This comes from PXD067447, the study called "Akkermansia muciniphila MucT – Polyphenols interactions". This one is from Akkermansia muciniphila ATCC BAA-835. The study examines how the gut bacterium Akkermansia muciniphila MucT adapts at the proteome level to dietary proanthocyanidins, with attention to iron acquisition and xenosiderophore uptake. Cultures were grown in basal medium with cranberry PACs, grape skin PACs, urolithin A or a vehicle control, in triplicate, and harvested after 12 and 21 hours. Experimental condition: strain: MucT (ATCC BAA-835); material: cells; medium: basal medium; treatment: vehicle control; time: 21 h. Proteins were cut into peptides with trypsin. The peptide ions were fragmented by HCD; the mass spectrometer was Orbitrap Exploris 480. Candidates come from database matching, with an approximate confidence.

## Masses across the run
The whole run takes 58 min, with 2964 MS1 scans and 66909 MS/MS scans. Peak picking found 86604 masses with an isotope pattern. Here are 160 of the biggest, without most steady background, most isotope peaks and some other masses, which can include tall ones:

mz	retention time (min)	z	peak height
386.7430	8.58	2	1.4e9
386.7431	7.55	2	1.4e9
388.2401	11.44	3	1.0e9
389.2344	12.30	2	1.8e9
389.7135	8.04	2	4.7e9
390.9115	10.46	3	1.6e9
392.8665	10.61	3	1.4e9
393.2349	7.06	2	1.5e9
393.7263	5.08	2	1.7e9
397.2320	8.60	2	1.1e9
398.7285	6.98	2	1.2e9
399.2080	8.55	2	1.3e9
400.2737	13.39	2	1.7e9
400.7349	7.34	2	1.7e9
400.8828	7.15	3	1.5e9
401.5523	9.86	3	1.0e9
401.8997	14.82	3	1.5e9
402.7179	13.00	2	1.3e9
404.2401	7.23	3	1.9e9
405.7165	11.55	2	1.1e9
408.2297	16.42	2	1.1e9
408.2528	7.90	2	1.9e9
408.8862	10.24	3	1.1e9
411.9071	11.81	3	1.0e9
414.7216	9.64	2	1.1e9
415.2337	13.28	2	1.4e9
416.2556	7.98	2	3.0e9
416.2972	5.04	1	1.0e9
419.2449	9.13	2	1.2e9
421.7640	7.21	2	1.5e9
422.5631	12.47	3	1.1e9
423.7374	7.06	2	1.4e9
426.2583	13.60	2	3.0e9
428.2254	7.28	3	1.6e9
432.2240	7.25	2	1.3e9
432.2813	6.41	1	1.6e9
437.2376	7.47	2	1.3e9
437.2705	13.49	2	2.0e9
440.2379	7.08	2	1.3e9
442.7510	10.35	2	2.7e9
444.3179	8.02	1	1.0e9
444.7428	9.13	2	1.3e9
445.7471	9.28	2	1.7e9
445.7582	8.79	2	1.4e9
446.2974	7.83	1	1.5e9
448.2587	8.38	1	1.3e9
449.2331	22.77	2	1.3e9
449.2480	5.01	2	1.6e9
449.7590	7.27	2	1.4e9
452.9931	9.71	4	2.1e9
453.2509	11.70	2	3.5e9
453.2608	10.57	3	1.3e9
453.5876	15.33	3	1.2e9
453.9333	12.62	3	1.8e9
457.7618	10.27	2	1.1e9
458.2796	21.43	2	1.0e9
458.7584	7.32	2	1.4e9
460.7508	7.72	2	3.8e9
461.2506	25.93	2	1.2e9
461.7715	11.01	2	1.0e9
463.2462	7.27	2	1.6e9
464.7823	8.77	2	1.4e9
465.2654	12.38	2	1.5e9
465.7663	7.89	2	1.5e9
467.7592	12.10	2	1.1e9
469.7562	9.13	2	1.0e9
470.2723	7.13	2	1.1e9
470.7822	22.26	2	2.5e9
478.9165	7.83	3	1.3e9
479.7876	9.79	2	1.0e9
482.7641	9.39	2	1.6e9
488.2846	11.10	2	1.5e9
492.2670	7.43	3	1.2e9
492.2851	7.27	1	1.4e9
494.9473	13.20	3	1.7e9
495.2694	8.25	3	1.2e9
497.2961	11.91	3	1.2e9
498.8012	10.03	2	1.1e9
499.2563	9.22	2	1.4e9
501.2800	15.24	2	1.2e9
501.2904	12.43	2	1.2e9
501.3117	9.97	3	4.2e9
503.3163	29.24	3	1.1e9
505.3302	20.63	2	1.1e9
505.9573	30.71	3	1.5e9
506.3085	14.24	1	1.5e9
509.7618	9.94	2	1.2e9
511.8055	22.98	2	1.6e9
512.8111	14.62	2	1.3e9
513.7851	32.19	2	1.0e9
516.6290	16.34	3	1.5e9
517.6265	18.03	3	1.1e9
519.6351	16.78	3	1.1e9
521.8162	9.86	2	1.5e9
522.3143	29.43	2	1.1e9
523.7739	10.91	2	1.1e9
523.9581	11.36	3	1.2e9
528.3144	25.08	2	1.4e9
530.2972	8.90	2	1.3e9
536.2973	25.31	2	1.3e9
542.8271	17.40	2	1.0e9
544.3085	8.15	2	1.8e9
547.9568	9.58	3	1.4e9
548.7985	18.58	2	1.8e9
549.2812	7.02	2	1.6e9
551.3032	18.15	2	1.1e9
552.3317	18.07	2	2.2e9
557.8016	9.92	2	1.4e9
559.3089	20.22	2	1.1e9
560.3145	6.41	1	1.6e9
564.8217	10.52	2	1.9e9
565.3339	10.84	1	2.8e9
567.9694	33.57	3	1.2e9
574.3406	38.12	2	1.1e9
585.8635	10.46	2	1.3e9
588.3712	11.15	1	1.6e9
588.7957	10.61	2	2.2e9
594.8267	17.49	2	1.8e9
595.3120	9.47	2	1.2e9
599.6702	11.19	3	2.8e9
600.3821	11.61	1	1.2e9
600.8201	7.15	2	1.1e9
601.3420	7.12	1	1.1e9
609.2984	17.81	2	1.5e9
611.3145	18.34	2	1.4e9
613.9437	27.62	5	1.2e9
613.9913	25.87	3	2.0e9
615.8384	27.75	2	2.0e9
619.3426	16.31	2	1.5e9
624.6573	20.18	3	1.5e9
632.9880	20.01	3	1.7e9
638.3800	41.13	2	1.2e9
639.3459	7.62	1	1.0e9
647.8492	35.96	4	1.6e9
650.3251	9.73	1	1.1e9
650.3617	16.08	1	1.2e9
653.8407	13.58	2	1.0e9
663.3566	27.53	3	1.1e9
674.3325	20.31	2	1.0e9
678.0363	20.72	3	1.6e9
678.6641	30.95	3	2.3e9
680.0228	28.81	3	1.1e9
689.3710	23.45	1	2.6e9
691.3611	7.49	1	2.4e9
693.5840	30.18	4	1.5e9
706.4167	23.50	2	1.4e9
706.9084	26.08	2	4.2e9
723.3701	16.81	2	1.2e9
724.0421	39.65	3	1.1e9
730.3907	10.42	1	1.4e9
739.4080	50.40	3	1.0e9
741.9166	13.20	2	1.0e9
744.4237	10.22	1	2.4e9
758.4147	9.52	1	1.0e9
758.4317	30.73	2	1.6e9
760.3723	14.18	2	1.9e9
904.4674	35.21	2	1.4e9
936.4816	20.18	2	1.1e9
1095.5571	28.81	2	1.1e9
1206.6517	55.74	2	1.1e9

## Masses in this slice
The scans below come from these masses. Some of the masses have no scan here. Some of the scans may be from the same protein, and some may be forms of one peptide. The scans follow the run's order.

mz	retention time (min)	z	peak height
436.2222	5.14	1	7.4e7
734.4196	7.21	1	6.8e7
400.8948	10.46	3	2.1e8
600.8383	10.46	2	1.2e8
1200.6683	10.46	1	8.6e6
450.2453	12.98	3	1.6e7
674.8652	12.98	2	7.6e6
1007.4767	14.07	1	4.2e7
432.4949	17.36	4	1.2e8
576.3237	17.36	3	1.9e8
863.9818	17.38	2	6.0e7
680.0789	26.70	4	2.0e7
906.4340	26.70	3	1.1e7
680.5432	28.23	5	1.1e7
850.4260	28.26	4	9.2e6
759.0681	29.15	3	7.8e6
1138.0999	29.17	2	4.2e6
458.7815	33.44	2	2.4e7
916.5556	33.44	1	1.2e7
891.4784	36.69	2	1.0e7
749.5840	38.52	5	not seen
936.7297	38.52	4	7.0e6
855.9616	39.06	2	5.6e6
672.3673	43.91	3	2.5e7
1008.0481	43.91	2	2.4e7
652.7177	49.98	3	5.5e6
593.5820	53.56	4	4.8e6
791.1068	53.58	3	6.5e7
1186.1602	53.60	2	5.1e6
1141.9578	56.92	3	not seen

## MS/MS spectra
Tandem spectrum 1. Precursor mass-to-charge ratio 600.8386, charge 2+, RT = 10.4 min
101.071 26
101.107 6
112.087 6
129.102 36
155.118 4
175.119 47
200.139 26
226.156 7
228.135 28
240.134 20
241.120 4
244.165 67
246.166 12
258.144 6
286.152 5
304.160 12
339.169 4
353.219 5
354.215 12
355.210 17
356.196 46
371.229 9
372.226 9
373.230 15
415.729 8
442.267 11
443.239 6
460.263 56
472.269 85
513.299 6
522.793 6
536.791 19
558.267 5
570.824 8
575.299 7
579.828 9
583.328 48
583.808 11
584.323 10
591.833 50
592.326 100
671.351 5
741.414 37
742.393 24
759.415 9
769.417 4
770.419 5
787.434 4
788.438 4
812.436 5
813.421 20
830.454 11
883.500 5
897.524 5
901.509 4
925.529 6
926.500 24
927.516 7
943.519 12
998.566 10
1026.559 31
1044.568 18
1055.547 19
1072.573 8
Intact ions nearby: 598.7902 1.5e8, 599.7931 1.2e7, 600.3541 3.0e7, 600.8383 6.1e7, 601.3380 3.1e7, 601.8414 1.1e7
Fragment ions:
y1 +R 175.119
y2 +E 304.160
y3 +R 460.263
y4 +D 575.299
y6 +AL 759.415
y7 +A 830.454
y7 2+ 415.729
y8 +L 943.519
y8 2+ 472.269
y9 +E 1072.573
y9 2+ 536.791
b2 +KE 258.144
b3 +L 371.229
b4 +A 442.267
b5 +A 513.299
b7 +LD 741.414
b8 +R 897.524
b9 +E 1026.559
y2-H2O 286.152
y3-NH3 443.239
y4-NH3 558.267
y5-NH3 671.351
y6-NH3 742.393
y7-H2O 812.436
y7-NH3 813.421
y8-H2O 925.529
y8-NH3 926.500
y9-NH3 1055.547
b2-H2O 240.134
b2-NH3 241.120
b3-H2O 353.219
a1 101.107
a9 998.566
parent-H2O 2+ 591.833
parent-NH3 2+ 592.326
immonium R-NH3 112.087
Candidate sequences:
1. KELAALDRER (high)
Source protein: Small ribosomal subunit protein uS2 (rpsB, B2UPX6)

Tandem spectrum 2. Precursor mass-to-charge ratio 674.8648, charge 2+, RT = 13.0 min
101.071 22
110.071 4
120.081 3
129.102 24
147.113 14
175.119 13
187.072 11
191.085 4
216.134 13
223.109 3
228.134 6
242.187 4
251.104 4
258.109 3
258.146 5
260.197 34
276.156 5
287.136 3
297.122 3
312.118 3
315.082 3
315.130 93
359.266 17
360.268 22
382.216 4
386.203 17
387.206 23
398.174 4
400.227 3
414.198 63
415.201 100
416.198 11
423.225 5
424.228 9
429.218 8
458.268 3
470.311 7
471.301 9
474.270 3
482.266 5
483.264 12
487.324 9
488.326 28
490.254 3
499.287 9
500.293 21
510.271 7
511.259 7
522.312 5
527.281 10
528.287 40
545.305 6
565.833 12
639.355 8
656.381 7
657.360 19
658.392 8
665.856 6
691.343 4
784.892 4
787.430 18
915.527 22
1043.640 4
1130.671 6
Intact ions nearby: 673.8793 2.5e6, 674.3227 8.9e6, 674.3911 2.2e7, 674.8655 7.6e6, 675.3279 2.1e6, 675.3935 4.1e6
Fragment ions:
y1 +R 175.119
y4 +ALD 474.270
y5 +A 545.305
y6 +L 658.392
y7 +E 787.430
y8 +K 915.527
y8 2+ 458.268
y9 +K 1043.640
y9 2+ 522.312
y10 +S 1130.671
y10 2+ 565.833
b6 691.343
y3-NH3 386.203
y5-NH3 528.287
b4-H2O 416.198
a2 191.085
parent-H2O 2+ 665.856
Candidate sequences:
1. SMSKKELAALDR (high)
Source protein: Small ribosomal subunit protein uS2 (rpsB, B2UPX6)

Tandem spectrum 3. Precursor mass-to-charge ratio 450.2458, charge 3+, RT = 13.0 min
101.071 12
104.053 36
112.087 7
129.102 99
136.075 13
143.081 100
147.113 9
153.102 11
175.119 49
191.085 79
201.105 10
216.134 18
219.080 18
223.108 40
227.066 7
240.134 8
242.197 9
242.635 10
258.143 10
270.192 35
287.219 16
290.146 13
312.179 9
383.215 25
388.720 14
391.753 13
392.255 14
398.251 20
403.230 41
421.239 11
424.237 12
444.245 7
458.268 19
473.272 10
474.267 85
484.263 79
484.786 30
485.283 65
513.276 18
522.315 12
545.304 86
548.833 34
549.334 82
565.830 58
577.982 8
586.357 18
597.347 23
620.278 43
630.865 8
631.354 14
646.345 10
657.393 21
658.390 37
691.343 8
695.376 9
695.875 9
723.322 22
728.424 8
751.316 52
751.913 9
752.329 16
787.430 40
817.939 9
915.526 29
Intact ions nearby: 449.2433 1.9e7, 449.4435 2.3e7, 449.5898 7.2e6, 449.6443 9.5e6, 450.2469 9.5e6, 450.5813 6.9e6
Same neutral mass as scan 2, in a different charge state and at about the same time. The peaks in common include scan 2's y4, y5, y6, y7, y8, y8 2+, y9 2+ and y10 2+.
Fragment ions:
y1 +R 175.119
y2 +D 290.146
y3 +L 403.230
y4 +A 474.267
y5 +A 545.304
y6 +L 658.390
y7 +E 787.430
y8 +K 915.526
y8 2+ 458.268
y9 2+ +K 522.315
y10 2+ +S 565.830
y11 2+ +M 631.354
y11 3+ 421.239
b2 +SM 219.080
b6 691.343
a2 191.085
parent-H2O 3+ 444.245
int. SKKE 473.272
immonium M 104.053
immonium R-NH3 112.087
Candidate sequences:
1. SMSKKELAALDR (high)
Source protein: Small ribosomal subunit protein uS2 (rpsB, B2UPX6)
Probable second peptide in the scan: NRYEGMITAHR, 3+, precursor 449.89. Ions: y2 312.179, y3 383.215, y4 484.263, y5 597.347, b5 620.278, b6 751.316

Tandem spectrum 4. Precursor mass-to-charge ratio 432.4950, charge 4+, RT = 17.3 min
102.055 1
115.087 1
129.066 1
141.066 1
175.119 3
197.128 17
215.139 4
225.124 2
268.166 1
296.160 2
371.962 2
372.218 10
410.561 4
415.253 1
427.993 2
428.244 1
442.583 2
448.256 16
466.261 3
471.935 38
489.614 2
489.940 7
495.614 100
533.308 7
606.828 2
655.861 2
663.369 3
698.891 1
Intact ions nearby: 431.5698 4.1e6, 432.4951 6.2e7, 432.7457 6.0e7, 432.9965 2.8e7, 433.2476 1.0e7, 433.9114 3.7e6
Fragment ions:
y1 +R 175.119
y6 2+ 415.253
y8 3+ +RE 372.218
y9 3+ +D 410.561
y10 3+ +L 448.256
y11 3+ +A 471.935
y12 3+ +A 495.614
y12 4+ 371.962
y13 3+ +L 533.308
b11 2+ 655.861
y9-NH3 2+ 606.828
y10-NH3 2+ 663.369
y11-NH3 2+ 698.891
b2-H2O 225.124
b3-H2O 296.160
a1 102.055
a2 215.139
parent-H2O 4+ 427.993
parent-H2O 4+ isotope 428.244
Candidate sequences:
1. ELAALDRERQKLER (high)
Source protein: Small ribosomal subunit protein uS2 (rpsB, B2UPX6)

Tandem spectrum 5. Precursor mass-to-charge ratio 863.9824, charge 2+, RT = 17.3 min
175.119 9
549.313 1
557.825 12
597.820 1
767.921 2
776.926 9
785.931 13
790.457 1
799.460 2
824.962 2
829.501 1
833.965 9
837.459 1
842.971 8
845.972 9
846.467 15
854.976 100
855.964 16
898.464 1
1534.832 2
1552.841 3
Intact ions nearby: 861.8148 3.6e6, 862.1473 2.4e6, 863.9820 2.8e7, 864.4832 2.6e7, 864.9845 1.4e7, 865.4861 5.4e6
Fragment ions:
y1 +R 175.119
y6 829.501
y8 2+ +RE 557.825
y13 2+ 799.460
b8 898.464
b13 1552.841
b13 2+ 776.926
y8-NH3 2+ 549.313
y13-H2O 2+ 790.457
b13-H2O 1534.832
b13-H2O 2+ 767.921
parent-H2O 2+ 854.976
Candidate sequences:
1. ELAALDRERQKLER (fairly high)
Source protein: Small ribosomal subunit protein uS2 (rpsB, B2UPX6)

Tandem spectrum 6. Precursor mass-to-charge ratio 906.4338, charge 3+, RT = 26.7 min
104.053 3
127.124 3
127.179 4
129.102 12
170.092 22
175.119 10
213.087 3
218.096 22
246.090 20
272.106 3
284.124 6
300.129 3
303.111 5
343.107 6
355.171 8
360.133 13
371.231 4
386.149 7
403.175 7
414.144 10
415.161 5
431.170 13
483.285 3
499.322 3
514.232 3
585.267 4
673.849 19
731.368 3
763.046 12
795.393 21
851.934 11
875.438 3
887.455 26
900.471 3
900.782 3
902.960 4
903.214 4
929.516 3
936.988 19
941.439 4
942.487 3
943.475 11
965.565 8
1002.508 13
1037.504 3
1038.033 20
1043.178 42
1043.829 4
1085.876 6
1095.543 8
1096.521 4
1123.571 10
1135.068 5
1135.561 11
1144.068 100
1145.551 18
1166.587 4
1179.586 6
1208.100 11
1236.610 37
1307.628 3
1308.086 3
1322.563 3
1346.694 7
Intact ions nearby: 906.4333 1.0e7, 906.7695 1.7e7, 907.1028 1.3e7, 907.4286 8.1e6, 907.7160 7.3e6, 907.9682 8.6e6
Fragment ions:
y1 +R 175.119
y8 965.565
y8 2+ 483.285
y11 +HED 1346.694
y11 2+ 673.849
y12 2+ +D 731.368
y14 2+ +GA 795.393
y15 2+ +I 851.934
y16 2+ +A 887.455
y17 2+ +V 936.988
y18 2+ +M 1002.508
y19 2+ +A 1038.033
y20 2+ +D 1095.543
y21 2+ +P 1144.068
y22 2+ +A 1179.586
y23 2+ +G 1208.100
y24 2+ +G 1236.610
b2 +NM 246.090
b3 +G 303.111
b4 +G 360.133
b5 +A 431.170
y21-H2O 2+ 1135.068
y21-NH3 2+ 1135.561
b4-NH3 343.107
b5-NH3 414.144
a2 218.096
a5 403.175
int. PD 213.087
int. APD 284.124
int. PDAMV 514.232
int. PDAMVA 585.267
immonium M 104.053
Candidate sequences:
1. NMGGAPDAMVAIGADHEDIAIREAHR (high)
Source protein: Small ribosomal subunit protein uS2 (rpsB, B2UPX6)

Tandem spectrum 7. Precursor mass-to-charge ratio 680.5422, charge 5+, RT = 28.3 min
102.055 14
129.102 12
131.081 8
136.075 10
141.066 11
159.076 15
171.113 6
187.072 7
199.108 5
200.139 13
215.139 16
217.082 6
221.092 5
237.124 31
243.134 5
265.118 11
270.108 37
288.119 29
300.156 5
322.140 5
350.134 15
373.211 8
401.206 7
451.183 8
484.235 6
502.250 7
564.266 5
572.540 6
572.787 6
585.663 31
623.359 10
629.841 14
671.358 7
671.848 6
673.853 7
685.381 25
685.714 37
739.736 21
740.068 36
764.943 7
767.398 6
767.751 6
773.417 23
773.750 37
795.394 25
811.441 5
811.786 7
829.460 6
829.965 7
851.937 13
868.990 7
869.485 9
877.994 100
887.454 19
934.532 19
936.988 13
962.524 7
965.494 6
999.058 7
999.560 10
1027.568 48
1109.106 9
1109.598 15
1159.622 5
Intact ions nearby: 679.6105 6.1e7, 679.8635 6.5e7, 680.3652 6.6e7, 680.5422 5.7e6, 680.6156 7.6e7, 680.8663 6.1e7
Compared with scan 6, the neutral mass is about 681.40 Da heavier. Shared peaks include that scan's y11 2+, y14 2+, y15 2+, y16 2+ and y17 2+.
Fragment ions:
y11 2+ 673.853
y14 2+ +GAD 795.394
y15 2+ +I 851.937
y16 2+ +A 887.454
y17 2+ +V 936.988
a2 200.139
immonium E 102.055
Candidate sequences:
1. NLQGIRNMGGAPDAMVAIGADHEDIAIREAHR (low)
Source protein: Small ribosomal subunit protein uS2 (rpsB, B2UPX6), if the peptide is right

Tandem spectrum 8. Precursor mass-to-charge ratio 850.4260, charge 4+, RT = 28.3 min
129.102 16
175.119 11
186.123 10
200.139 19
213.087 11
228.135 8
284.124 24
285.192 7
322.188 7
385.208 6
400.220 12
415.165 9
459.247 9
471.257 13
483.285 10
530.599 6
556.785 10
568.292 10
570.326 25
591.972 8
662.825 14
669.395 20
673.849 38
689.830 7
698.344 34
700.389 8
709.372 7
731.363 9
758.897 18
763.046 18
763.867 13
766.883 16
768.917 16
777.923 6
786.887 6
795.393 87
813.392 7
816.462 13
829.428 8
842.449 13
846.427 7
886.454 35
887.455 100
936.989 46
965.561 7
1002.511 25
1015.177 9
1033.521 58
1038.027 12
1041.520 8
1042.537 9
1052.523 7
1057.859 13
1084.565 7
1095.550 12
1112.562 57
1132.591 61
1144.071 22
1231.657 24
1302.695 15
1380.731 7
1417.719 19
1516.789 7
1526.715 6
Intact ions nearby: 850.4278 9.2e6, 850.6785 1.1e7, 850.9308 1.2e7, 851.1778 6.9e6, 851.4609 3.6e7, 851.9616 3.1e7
Relative to scan 6, the neutral mass is about 681.40 Da heavier. Recurring here: scan 6's y11 2+, y12 2+, y14 2+, y16 2+, y17 2+, y18 2+, y19 2+ and y21 2+. Moved by the same mass: scan 6's b4 to 1041.520 (b10 here), b5 to 1112.562 (b11 here).
Fragment ions:
y1 +R 175.119
y8 965.561
y8 2+ 483.285
y11 2+ +HED 673.849
y12 2+ +D 731.363
y13 2+ +A 766.883
y14 2+ +G 795.393
y14 3+ 530.599
y15 3+ +I 568.292
y16 2+ +A 887.455
y16 3+ 591.972
y17 2+ +V 936.989
y18 2+ +M 1002.511
y19 2+ +A 1038.027
y21 2+ +PD 1144.071
y21 3+ 763.046
y29 3+ 1015.177
y30 3+ +Q 1057.859
b2 +NL 228.135
b10 1041.520
b11 +A 1112.562
b11 2+ 556.785
b13 2+ +PD 662.825
b14 2+ +A 698.344
b15 +M 1526.715
b15 2+ 763.867
b16 2+ +V 813.392
y14-NH3 2+ 786.887
b14-NH3 2+ 689.830
a2 200.139
a11 1084.565
int. PD 213.087
int. APD 284.124
int. PDAM 415.165
Candidate sequences:
1. NLQGIRNMGGAPDAMVAIGADHEDIAIREAHR (high)
Source protein: Small ribosomal subunit protein uS2 (rpsB, B2UPX6)

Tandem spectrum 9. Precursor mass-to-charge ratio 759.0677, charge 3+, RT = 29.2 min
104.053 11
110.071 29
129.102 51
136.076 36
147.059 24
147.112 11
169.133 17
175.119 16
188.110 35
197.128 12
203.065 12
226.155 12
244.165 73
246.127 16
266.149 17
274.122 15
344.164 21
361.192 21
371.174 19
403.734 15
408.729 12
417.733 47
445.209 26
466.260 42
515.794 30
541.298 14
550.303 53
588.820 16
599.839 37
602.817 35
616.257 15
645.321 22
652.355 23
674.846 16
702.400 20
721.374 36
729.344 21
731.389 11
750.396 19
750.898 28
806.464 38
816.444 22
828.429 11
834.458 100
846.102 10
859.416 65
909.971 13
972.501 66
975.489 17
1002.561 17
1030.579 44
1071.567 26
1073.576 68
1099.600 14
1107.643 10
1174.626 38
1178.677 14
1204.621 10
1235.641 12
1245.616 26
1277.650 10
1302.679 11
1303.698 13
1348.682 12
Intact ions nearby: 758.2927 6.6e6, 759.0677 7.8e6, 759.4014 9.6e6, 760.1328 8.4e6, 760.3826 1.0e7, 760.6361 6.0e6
Fragment ions:
y1 +K 147.112
y2 +P 244.165
y6 645.321
y8 +VD 859.416
y9 +L 972.501
y10 +V 1071.567
y11 +C[Propionamide] 1245.616
y19 2+ 1073.576
b6 721.374
b6 2+ 361.192
b7 +I 834.458
b7 2+ 417.733
b8 2+ +P 466.260
b9 +V 1030.579
b9 2+ 515.794
b10 +C[Propionamide] 1204.621
b10 2+ 602.817
b11 +V 1303.698
b11 2+ 652.355
y1-H2O 129.102
y2-H2O 226.155
b7-H2O 816.444
b7-H2O 2+ 408.729
a7 806.464
int. PV-CO 169.133
int. PV 197.128
int. VC[Propionamide]-CO 246.127
int. VC[Propionamide] 274.122
int. PVC[Propionamide] 371.174
immonium H 110.071
Candidate sequences:
1. EAHRLNIPVC[Propionamide]VLVDTNADPK (fairly high)
Source protein: Small ribosomal subunit protein uS2 (rpsB, B2UPX6)

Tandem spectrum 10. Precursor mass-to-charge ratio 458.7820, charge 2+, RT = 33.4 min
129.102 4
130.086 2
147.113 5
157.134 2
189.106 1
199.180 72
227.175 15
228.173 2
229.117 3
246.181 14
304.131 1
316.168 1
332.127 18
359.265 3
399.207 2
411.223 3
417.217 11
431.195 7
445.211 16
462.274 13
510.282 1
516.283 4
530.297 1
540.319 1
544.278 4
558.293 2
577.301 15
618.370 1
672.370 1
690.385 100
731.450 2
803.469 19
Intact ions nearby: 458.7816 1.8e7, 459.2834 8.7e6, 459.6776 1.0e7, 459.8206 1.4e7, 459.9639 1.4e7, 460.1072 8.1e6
Fragment ions:
y1 +K 147.113
y2 +V 246.181
y3 +I 359.265
y4 +C 462.274
y5 +D 577.301
y6 +L 690.385
y7 +I 803.469
b2 +LI 227.175
b5 +LDC 558.293
y1-H2O 129.102
y1-NH3 130.086
y6-H2O 672.370
a2 199.180
a5 530.297
int. LD 229.117
int. CIV 316.168
int. LDC 332.127
int. DCIV 431.195
int. ILDC 445.211
Candidate sequences:
1. LILDCIVK (high)
Source protein: Small ribosomal subunit protein uS2 (rpsB, B2UPX6)

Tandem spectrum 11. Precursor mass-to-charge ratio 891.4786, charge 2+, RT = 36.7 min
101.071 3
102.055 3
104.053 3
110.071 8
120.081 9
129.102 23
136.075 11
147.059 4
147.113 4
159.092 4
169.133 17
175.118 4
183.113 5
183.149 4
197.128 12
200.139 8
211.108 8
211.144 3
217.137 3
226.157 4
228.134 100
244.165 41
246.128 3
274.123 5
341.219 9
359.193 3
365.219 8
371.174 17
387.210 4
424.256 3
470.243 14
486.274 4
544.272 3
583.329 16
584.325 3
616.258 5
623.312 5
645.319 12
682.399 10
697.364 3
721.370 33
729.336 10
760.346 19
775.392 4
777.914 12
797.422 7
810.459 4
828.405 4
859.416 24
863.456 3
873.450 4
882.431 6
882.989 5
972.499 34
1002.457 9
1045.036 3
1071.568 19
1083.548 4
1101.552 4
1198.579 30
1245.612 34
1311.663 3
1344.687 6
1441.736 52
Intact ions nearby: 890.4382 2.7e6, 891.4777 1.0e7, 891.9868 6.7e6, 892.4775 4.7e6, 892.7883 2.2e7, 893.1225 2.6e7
Relative to scan 9, this peptide measures about 493.24 Da lighter. Shared peaks include that scan's y1, y2, y6, y8, y9, y10 and y11. Shifted by that mass: that scan's b6 to 228.134 (b2 here), b7 to 341.219 (b3 here), b11 to 810.459 (b7 here).
Fragment ions:
y1 +K 147.113
y2 +P 244.165
y3 +D 359.193
y5 +NA 544.272
y6 +T 645.319
y7 +D 760.346
y8 +V 859.416
y9 +L 972.499
y10 +V 1071.568
y11 +C[Propionamide] 1245.612
y11 2+ 623.312
y12 +V 1344.687
y13 +P 1441.736
y13 2+ 721.370
y14 2+ +I 777.914
b2 +LN 228.134
b3 +I 341.219
b7 810.459
y1-H2O 129.102
y2-H2O 226.157
b2-NH3 211.108
a2 200.139
int. PV-CO 169.133
int. IP-CO 183.149
int. PV 197.128
int. IP 211.144
int. VC[Propionamide]-CO 246.128
int. VC[Propionamide] 274.123
int. PVC[Propionamide] 371.174
int. NIPV 424.256
int. PVC[Propionamide]V 470.243
int. VC[Propionamide]VL 486.274
int. PVC[Propionamide]VL 583.329
int. PVC[Propionamide]VLV 682.399
Candidate sequences:
1. LNIPVC[Propionamide]VLVDTNADPK (fairly high)
Source protein: Small ribosomal subunit protein uS2 (rpsB, B2UPX6)

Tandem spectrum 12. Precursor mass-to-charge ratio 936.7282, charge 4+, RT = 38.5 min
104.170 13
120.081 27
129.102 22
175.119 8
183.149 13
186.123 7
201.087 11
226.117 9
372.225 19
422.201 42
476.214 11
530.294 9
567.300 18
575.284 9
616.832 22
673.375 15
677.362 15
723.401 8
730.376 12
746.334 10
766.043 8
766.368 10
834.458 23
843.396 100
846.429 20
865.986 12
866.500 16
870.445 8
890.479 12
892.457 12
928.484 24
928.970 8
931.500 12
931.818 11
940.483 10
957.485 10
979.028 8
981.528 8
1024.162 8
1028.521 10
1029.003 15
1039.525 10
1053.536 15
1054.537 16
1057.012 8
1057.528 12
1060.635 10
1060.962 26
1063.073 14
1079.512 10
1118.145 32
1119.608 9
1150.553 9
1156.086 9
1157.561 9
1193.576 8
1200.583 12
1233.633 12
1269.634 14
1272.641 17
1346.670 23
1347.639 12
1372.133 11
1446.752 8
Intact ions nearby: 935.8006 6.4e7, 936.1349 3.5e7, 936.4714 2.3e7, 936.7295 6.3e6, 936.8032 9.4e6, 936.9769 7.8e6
Fragment ions:
y1 +R 175.119
y5 575.284
y7 +GN 746.334
y8 +P 843.396
y8 2+ 422.201
y10 +PI 1053.536
y11 +F 1200.583
y21 2+ 1150.553
b2 +EA 201.087
b7 834.458
b8 +P 931.500
b10 2+ +VC 567.300
b11 2+ +V 616.832
b12 2+ +L 673.375
b23 2+ 1272.641
b32 3+ 1157.561
int. PKEIDF 730.376
immonium F 120.081
y10 isotope 1054.537
Candidate sequences:
1. EAHRLNIPVCVLVDTN[Deamidated]ADPKEIDFPIPGNDDAVR (very low)
2. EAHRLNIPVCVLVDTNADPKEIDFPIPGNDDAVR picked at isotope +1 (very low)
The extra dalton could be deamidation or an isotope peak.
Source protein: Small ribosomal subunit protein uS2 (rpsB, B2UPX6), if the peptide is right

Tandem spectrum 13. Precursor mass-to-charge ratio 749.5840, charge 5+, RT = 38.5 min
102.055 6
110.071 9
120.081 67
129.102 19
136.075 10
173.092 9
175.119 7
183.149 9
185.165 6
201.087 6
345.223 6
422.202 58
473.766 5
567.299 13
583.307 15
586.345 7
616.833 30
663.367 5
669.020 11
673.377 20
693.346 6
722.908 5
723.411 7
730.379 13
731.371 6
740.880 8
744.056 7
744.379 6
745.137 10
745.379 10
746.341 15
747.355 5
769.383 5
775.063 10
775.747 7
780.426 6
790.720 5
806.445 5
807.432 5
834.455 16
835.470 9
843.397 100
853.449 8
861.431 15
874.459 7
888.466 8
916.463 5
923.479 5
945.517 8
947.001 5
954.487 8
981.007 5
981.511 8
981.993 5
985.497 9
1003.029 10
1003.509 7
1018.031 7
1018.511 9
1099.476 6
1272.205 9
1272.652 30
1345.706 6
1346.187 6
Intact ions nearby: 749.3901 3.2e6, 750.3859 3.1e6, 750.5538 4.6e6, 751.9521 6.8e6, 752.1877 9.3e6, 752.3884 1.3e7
Fragment ions:
y1 +R 175.119
y3 +AV 345.223
y7 746.341
y8 +P 843.397
y8 2+ 422.202
b2 +EA 201.087
b7 834.455
b10 2+ +PVC 567.299
b11 2+ +V 616.833
b12 2+ +L 673.377
b13 2+ +V 722.908
b14 2+ +D 780.426
b17 2+ +TNA 923.479
b18 2+ +D 981.007
b24 2+ 1345.706
a1 102.055
a2 173.092
int. PKEID 583.307
int. PKEIDF 730.379
immonium H 110.071
immonium F 120.081
b13 2+ isotope 723.411
b18 2+ isotope 981.511
Candidate sequences:
1. EAHRLNIPVCVLVDTNADPKEIDFPIPGNDDAVR picked at isotope +1 (medium)
2. EAHRLNIPVCVLVDTN[Deamidated]ADPKEIDFPIPGNDDAVR (very low)
The extra dalton could be deamidation or an isotope peak.
Source protein: Small ribosomal subunit protein uS2 (rpsB, B2UPX6), if the peptide is right

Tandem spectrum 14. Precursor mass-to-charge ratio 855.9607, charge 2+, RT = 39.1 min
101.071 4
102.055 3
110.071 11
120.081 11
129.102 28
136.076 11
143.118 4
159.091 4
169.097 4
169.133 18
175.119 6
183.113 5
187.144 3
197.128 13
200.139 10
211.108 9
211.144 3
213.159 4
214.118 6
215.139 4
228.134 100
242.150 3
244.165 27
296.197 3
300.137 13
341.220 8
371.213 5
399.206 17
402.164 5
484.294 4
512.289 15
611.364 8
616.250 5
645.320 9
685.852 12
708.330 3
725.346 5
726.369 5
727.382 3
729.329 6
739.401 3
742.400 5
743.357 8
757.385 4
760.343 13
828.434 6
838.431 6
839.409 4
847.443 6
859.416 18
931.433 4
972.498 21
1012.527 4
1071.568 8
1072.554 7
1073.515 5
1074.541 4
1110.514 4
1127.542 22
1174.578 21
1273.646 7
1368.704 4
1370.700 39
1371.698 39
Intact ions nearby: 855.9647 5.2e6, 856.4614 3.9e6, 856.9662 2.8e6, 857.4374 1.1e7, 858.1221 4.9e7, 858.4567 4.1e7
Relative to scan 11, the neutral mass is about 71.04 Da lighter. The peaks in common include scan 11's b2, b3, y2, y6, y7, y8, y9 and y10. Moved by the same mass, divided by the ion's charge: scan 11's y11 to 1174.578, y12 to 1273.646, y13 to 1370.700, y13 2+ to 685.852, y14 2+ to 742.400.
Fragment ions:
y2 +PK 244.165
y6 645.320
y7 +D 760.343
y8 +V 859.416
y9 +L 972.498
y10 +V 1071.568
y11 +C 1174.578
y12 +V 1273.646
y13 +P 1370.700
y13 2+ 685.852
y14 2+ +I 742.400
b2 +LN 228.134
b3 +I 341.220
y1-H2O 129.102
b2-NH3 211.108
a2 200.139
parent-NH3 2+ 847.443
int. PV-CO 169.133
int. PV 197.128
int. IP 211.144
int. VL 213.159
int. PVC 300.137
int. PVCV 399.206
int. DTNA 402.164
int. PVCVL 512.289
y13 isotope 1371.698
Candidate sequences:
1. LNIPVCVLVDTNADPK (high)
Source protein: Small ribosomal subunit protein uS2 (rpsB, B2UPX6)

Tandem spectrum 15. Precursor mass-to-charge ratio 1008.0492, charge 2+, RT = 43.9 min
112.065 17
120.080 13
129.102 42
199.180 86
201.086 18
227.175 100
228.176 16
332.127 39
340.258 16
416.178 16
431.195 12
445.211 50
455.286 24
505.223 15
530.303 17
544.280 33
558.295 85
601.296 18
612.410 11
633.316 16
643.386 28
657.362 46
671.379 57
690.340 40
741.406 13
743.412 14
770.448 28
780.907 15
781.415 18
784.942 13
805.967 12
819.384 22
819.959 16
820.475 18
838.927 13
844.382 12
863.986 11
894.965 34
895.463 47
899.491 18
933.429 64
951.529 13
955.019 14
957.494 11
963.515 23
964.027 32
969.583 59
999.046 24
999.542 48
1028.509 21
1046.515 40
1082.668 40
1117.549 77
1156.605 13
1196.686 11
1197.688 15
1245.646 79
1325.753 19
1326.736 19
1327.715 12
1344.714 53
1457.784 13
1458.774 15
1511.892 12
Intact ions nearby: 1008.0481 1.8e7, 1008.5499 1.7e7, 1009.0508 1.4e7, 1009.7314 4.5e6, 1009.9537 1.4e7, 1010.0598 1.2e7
Relative to scan 10, this peptide measures about 1098.53 Da heavier. Recurring here: scan 10's b2 and b5. Moved by the same mass: scan 10's y1 to 1245.646 (y13 here), y2 to 1344.714 (y14 here), y3 to 1457.784 (y15 here).
Fragment ions:
y6 505.223
y7 +K 633.316
y8 +G 690.340
y9 +E 819.384
y10 +N 933.429
y11 +I 1046.515
y12 +A 1117.549
y13 +K 1245.646
y14 +V 1344.714
y15 +I 1457.784
y16 2+ +C 780.907
y18 2+ +LD 894.965
b2 +LI 227.175
b3 +L 340.258
b4 +D 455.286
b5 +C 558.295
b6 +I 671.379
b7 +V 770.448
b9 +KA 969.583
b10 +I 1082.668
b11 +N 1196.686
b12 +E 1325.753
b16 2+ 819.959
b19 2+ +SAE 963.515
y2-H2O 201.086
y11-H2O 1028.509
b19-NH3 2+ 955.019
a2 199.180
a5 530.303
a6 643.386
parent-H2O 2+ 999.046
parent-NH3 2+ 999.542
int. LDC 332.127
int. DCIV 431.195
int. ILDC 445.211
y16 2+ isotope 781.415
y18 2+ isotope 895.463
b11 isotope 1197.688
Candidate sequences:
1. LILDCIVKAINEGKGASAEA (high)
Source protein: Small ribosomal subunit protein uS2 (rpsB, B2UPX6)

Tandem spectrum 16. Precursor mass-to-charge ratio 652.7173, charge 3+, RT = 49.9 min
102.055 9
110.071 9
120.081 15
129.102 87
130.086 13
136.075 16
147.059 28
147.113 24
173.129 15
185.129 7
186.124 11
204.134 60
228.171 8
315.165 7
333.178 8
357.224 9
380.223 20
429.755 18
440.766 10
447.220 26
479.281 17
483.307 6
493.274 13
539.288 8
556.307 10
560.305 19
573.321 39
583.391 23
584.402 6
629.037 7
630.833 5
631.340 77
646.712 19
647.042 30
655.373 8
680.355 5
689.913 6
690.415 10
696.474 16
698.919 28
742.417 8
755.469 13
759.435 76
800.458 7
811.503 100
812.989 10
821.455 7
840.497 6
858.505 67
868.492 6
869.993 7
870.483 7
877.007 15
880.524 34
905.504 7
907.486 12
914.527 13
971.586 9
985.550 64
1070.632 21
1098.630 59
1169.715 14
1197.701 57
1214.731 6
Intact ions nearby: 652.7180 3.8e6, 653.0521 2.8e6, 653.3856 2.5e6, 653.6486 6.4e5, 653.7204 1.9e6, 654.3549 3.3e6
Fragment ions:
y1 +K 147.113
y2 +G 204.134
y3 +E 333.178
y4 +N 447.220
y5 +I 560.305
y6 +A 631.340
y7 +K 759.435
y7 2+ 380.223
y8 +V 858.505
y8 2+ 429.755
y9 +I 971.586
y10 2+ +C[Propionamide] 573.321
y11 2+ +D 630.833
y14 2+ +LIL 800.458
b3 +SIR 357.224
b5 +LI 583.391
b6 +L 696.474
b7 +D 811.503
b8 +C[Propionamide] 985.550
b8 2+ 493.274
b9 +I 1098.630
b10 +V 1197.701
b12 2+ +KA 698.919
b13 2+ +I 755.469
b15 2+ +NE 877.007
y1-H2O 129.102
y1-NH3 130.086
y2-H2O 186.124
y3-H2O 315.165
y7-NH3 742.417
y8-H2O 840.497
y15-NH3 2+ 869.993
b12-H2O 2+ 689.913
b15-NH3 2+ 868.492
a2 173.129
a9 1070.632
parent-H2O 3+ 646.712
parent-NH3 3+ 647.042
int. AI 185.129
int. VK 228.171
immonium E 102.055
b12-H2O 2+ isotope 690.415
Candidate sequences:
1. SIRLILDC[Propionamide]IVKAINEGK (fairly high)
Source protein: Small ribosomal subunit protein uS2 (rpsB, B2UPX6)

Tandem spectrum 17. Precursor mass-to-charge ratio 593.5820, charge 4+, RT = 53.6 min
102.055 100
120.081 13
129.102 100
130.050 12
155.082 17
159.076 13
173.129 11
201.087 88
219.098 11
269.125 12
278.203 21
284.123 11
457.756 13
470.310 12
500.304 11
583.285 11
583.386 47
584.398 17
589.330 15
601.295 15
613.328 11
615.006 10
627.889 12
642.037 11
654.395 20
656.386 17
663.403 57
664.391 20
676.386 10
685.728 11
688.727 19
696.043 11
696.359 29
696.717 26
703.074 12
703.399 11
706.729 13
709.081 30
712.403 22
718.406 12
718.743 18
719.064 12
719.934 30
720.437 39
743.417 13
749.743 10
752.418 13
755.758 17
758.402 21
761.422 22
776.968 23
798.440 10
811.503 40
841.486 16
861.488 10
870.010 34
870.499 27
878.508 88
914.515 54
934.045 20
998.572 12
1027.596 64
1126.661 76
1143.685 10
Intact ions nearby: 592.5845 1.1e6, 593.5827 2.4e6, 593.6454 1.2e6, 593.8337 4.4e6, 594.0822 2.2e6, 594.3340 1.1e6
Against scan 15, this peptide measures about 356.22 Da heavier. Moved by the same mass: scan 15's b2 to 583.386 (b5 here), b4 to 811.503 (b7 here), b5 to 914.515 (b8 here), b6 to 1027.596 (b9 here), b7 to 1126.661 (b10 here).
Fragment ions:
y2 +EA 219.098
b4 470.310
b5 +I 583.386
b7 +LD 811.503
b8 +C 914.515
b8 2+ 457.756
b9 +I 1027.596
b10 +V 1126.661
b11 2+ +K 627.889
b12 2+ +A 663.403
b13 2+ +I 719.934
b14 2+ +N 776.968
b15 2+ +E 841.486
b16 2+ +G 870.010
b17 2+ +K 934.045
b18 3+ +G 642.037
b21 3+ +ASA 718.406
b22 3+ +E 761.422
y2-H2O 201.087
b12-H2O 2+ 654.395
b16-NH3 2+ 861.488
a2 173.129
parent-NH3 4+ 589.330
int. AS 159.076
immonium E 102.055
b21 3+ isotope 718.743
b13 2+ isotope 720.437
Candidate sequences:
1. SIRLILDCIVKAINEGKGASAEA (high)
Source protein: Small ribosomal subunit protein uS2 (rpsB, B2UPX6)

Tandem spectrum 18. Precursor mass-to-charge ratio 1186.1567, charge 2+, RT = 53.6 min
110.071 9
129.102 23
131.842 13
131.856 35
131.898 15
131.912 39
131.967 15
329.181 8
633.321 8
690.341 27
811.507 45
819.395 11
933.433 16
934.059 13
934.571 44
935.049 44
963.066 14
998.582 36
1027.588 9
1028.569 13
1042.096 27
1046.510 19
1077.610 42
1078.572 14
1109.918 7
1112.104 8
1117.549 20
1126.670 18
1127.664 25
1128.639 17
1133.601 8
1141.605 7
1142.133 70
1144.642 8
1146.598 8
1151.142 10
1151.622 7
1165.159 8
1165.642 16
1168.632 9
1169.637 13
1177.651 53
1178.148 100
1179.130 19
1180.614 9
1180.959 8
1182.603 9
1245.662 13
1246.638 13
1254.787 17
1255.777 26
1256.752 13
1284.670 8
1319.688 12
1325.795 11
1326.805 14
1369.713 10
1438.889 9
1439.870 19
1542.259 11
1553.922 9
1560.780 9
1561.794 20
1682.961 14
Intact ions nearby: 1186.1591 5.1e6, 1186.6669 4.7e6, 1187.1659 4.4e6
The same neutral mass as scan 17, in a different charge state and at about the same time. Shared peaks include scan 17's b7, b9, b10 and b17 2+.
Fragment ions:
y7 633.321
y8 +G 690.341
y9 +E 819.395
y10 +N 933.433
y11 +I 1046.510
y12 +A 1117.549
y13 +K 1245.662
y16 +CIV 1560.780
b7 811.507
b9 +CI 1027.588
b10 +V 1126.670
b12 +KA 1325.795
b13 +I 1438.889
b17 2+ 934.059
parent-NH3 2+ 1177.651
b10 isotope 1127.664
parent-NH3 2+ isotope 1178.148
b12 isotope 1326.805
Candidate sequences:
1. SIRLILDCIVKAINEGKGASAEA (fairly high)
Source protein: Small ribosomal subunit protein uS2 (rpsB, B2UPX6)

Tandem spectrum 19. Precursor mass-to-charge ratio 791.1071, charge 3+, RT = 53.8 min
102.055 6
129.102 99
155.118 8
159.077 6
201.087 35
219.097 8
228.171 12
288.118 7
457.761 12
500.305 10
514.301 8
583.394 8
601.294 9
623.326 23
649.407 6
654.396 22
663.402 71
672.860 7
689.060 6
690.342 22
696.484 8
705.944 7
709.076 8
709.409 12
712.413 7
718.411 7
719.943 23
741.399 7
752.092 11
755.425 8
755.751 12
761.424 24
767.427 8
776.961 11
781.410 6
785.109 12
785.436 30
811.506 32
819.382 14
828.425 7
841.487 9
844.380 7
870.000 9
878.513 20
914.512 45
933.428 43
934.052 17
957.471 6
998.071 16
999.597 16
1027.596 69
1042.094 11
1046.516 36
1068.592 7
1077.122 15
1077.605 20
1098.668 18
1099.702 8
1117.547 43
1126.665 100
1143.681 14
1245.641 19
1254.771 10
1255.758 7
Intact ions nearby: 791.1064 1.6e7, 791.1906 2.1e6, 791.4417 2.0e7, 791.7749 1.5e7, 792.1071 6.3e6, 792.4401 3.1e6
The same neutral mass as scan 17, at another charge and at about the same time. Shared peaks include that scan's b10, b12 2+, b13 2+, b14 2+, b15 2+, b16 2+, b17 2+ and y2.
Fragment ions:
y2 +EA 219.097
y8 690.342
y9 +E 819.382
y10 +N 933.428
y11 +I 1046.516
y12 +A 1117.547
y13 +K 1245.641
y13 2+ 623.326
y14 2+ +V 672.860
b5 583.394
b6 +L 696.484
b7 +D 811.506
b8 +C 914.512
b8 2+ 457.761
b9 +I 1027.596
b9 2+ 514.301
b10 +V 1126.665
b11 +K 1254.771
b12 2+ +A 663.402
b13 2+ +I 719.943
b14 2+ +N 776.961
b15 2+ +E 841.487
b16 2+ +G 870.000
b17 2+ +K 934.052
b19 2+ +GA 998.071
b21 2+ +SA 1077.122
y2-H2O 201.087
b12-H2O 2+ 654.396
b21-NH3 2+ 1068.592
a9 999.597
a10 1098.668
parent-H2O 3+ 785.109
parent-NH3 3+ 785.436
int. AS 159.077
int. VK 228.171
int. SAE 288.118
immonium E 102.055
Candidate sequences:
1. SIRLILDCIVKAINEGKGASAEA (high)
Source protein: Small ribosomal subunit protein uS2 (rpsB, B2UPX6)

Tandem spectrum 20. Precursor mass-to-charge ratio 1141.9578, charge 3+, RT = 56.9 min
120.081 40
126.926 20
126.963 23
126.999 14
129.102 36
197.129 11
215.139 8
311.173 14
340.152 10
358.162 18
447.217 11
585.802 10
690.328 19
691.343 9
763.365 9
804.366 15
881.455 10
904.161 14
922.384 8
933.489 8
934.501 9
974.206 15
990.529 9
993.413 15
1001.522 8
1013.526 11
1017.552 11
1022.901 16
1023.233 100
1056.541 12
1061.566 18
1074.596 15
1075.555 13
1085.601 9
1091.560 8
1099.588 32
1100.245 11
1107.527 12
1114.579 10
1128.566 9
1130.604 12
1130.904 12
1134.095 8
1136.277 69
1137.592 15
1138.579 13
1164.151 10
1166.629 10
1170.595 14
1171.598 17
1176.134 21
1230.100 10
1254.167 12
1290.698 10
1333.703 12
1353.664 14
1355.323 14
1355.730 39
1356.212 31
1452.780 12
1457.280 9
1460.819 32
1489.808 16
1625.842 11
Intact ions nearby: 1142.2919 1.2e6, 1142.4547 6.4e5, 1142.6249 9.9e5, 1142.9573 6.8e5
Fragment ions:
y4 447.217
y10 1074.596
y28 3+ 1022.901
b3 +EID 358.162
b19 2+ 1061.566
y1-H2O 129.102
y11-H2O 1171.598
b3-H2O 340.152
b21-H2O 2+ 1166.629
a2 215.139
parent-NH3 3+ 1136.277
immonium F 120.081
Candidate sequences:
1. EIDFPIPGNDDAVRSIRLILDCIVKAINEGK (low)
Source protein: Small ribosomal subunit protein uS2 (rpsB, B2UPX6), if the peptide is right

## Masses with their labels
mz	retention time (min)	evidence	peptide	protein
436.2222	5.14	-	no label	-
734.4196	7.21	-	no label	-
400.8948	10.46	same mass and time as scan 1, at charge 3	KELAALDRER	rpsB
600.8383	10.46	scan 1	KELAALDRER	rpsB
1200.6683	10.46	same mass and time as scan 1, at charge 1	KELAALDRER	rpsB
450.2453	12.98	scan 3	SMSKKELAALDR	rpsB
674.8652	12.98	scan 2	SMSKKELAALDR	rpsB
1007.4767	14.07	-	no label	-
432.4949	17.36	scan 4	ELAALDRERQKLER	rpsB
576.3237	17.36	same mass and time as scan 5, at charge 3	ELAALDRERQKLER	rpsB
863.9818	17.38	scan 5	ELAALDRERQKLER	rpsB
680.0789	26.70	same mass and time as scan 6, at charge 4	NMGGAPDAMVAIGADHEDIAIREAHR	rpsB
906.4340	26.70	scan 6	NMGGAPDAMVAIGADHEDIAIREAHR	rpsB
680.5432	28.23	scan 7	NLQGIRNMGGAPDAMVAIGADHEDIAIREAHR (uncertain)	rpsB, if the peptide is right
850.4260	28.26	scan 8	NLQGIRNMGGAPDAMVAIGADHEDIAIREAHR	rpsB
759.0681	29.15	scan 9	EAHRLNIPVC[Propionamide]VLVDTNADPK	rpsB
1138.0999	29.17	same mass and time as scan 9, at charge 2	EAHRLNIPVC[Propionamide]VLVDTNADPK	rpsB
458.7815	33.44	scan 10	LILDCIVK	rpsB
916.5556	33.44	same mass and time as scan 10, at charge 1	LILDCIVK	rpsB
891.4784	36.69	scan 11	LNIPVC[Propionamide]VLVDTNADPK	rpsB
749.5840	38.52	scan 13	EAHRLNIPVCVLVDTNADPKEIDFPIPGNDDAVR picked at isotope +1 (uncertain)	rpsB, if the peptide is right
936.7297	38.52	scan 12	EAHRLNIPVCVLVDTN[Deamidated]ADPKEIDFPIPGNDDAVR (only a guess)	rpsB, if the peptide is right
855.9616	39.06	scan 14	LNIPVCVLVDTNADPK	rpsB
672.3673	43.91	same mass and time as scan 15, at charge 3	LILDCIVKAINEGKGASAEA	rpsB
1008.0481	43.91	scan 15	LILDCIVKAINEGKGASAEA	rpsB
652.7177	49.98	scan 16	SIRLILDC[Propionamide]IVKAINEGK	rpsB
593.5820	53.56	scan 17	SIRLILDCIVKAINEGKGASAEA	rpsB
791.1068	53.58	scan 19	SIRLILDCIVKAINEGKGASAEA	rpsB
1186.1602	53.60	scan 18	SIRLILDCIVKAINEGKGASAEA	rpsB
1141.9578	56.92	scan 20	EIDFPIPGNDDAVRSIRLILDCIVKAINEGK (uncertain)	rpsB, if the peptide is right

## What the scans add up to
- Scans 1, 2, 3, 4, 5, 6, 8, 9, 10, 11, 14, 15, 16, 17, 18 and 19: 11 peptides of Small ribosomal subunit protein uS2 (rpsB, B2UPX6). These scans cover residues 128-194 and 209-231 of its 231 residues. Scans 7, 12, 13 and 20 may belong here too.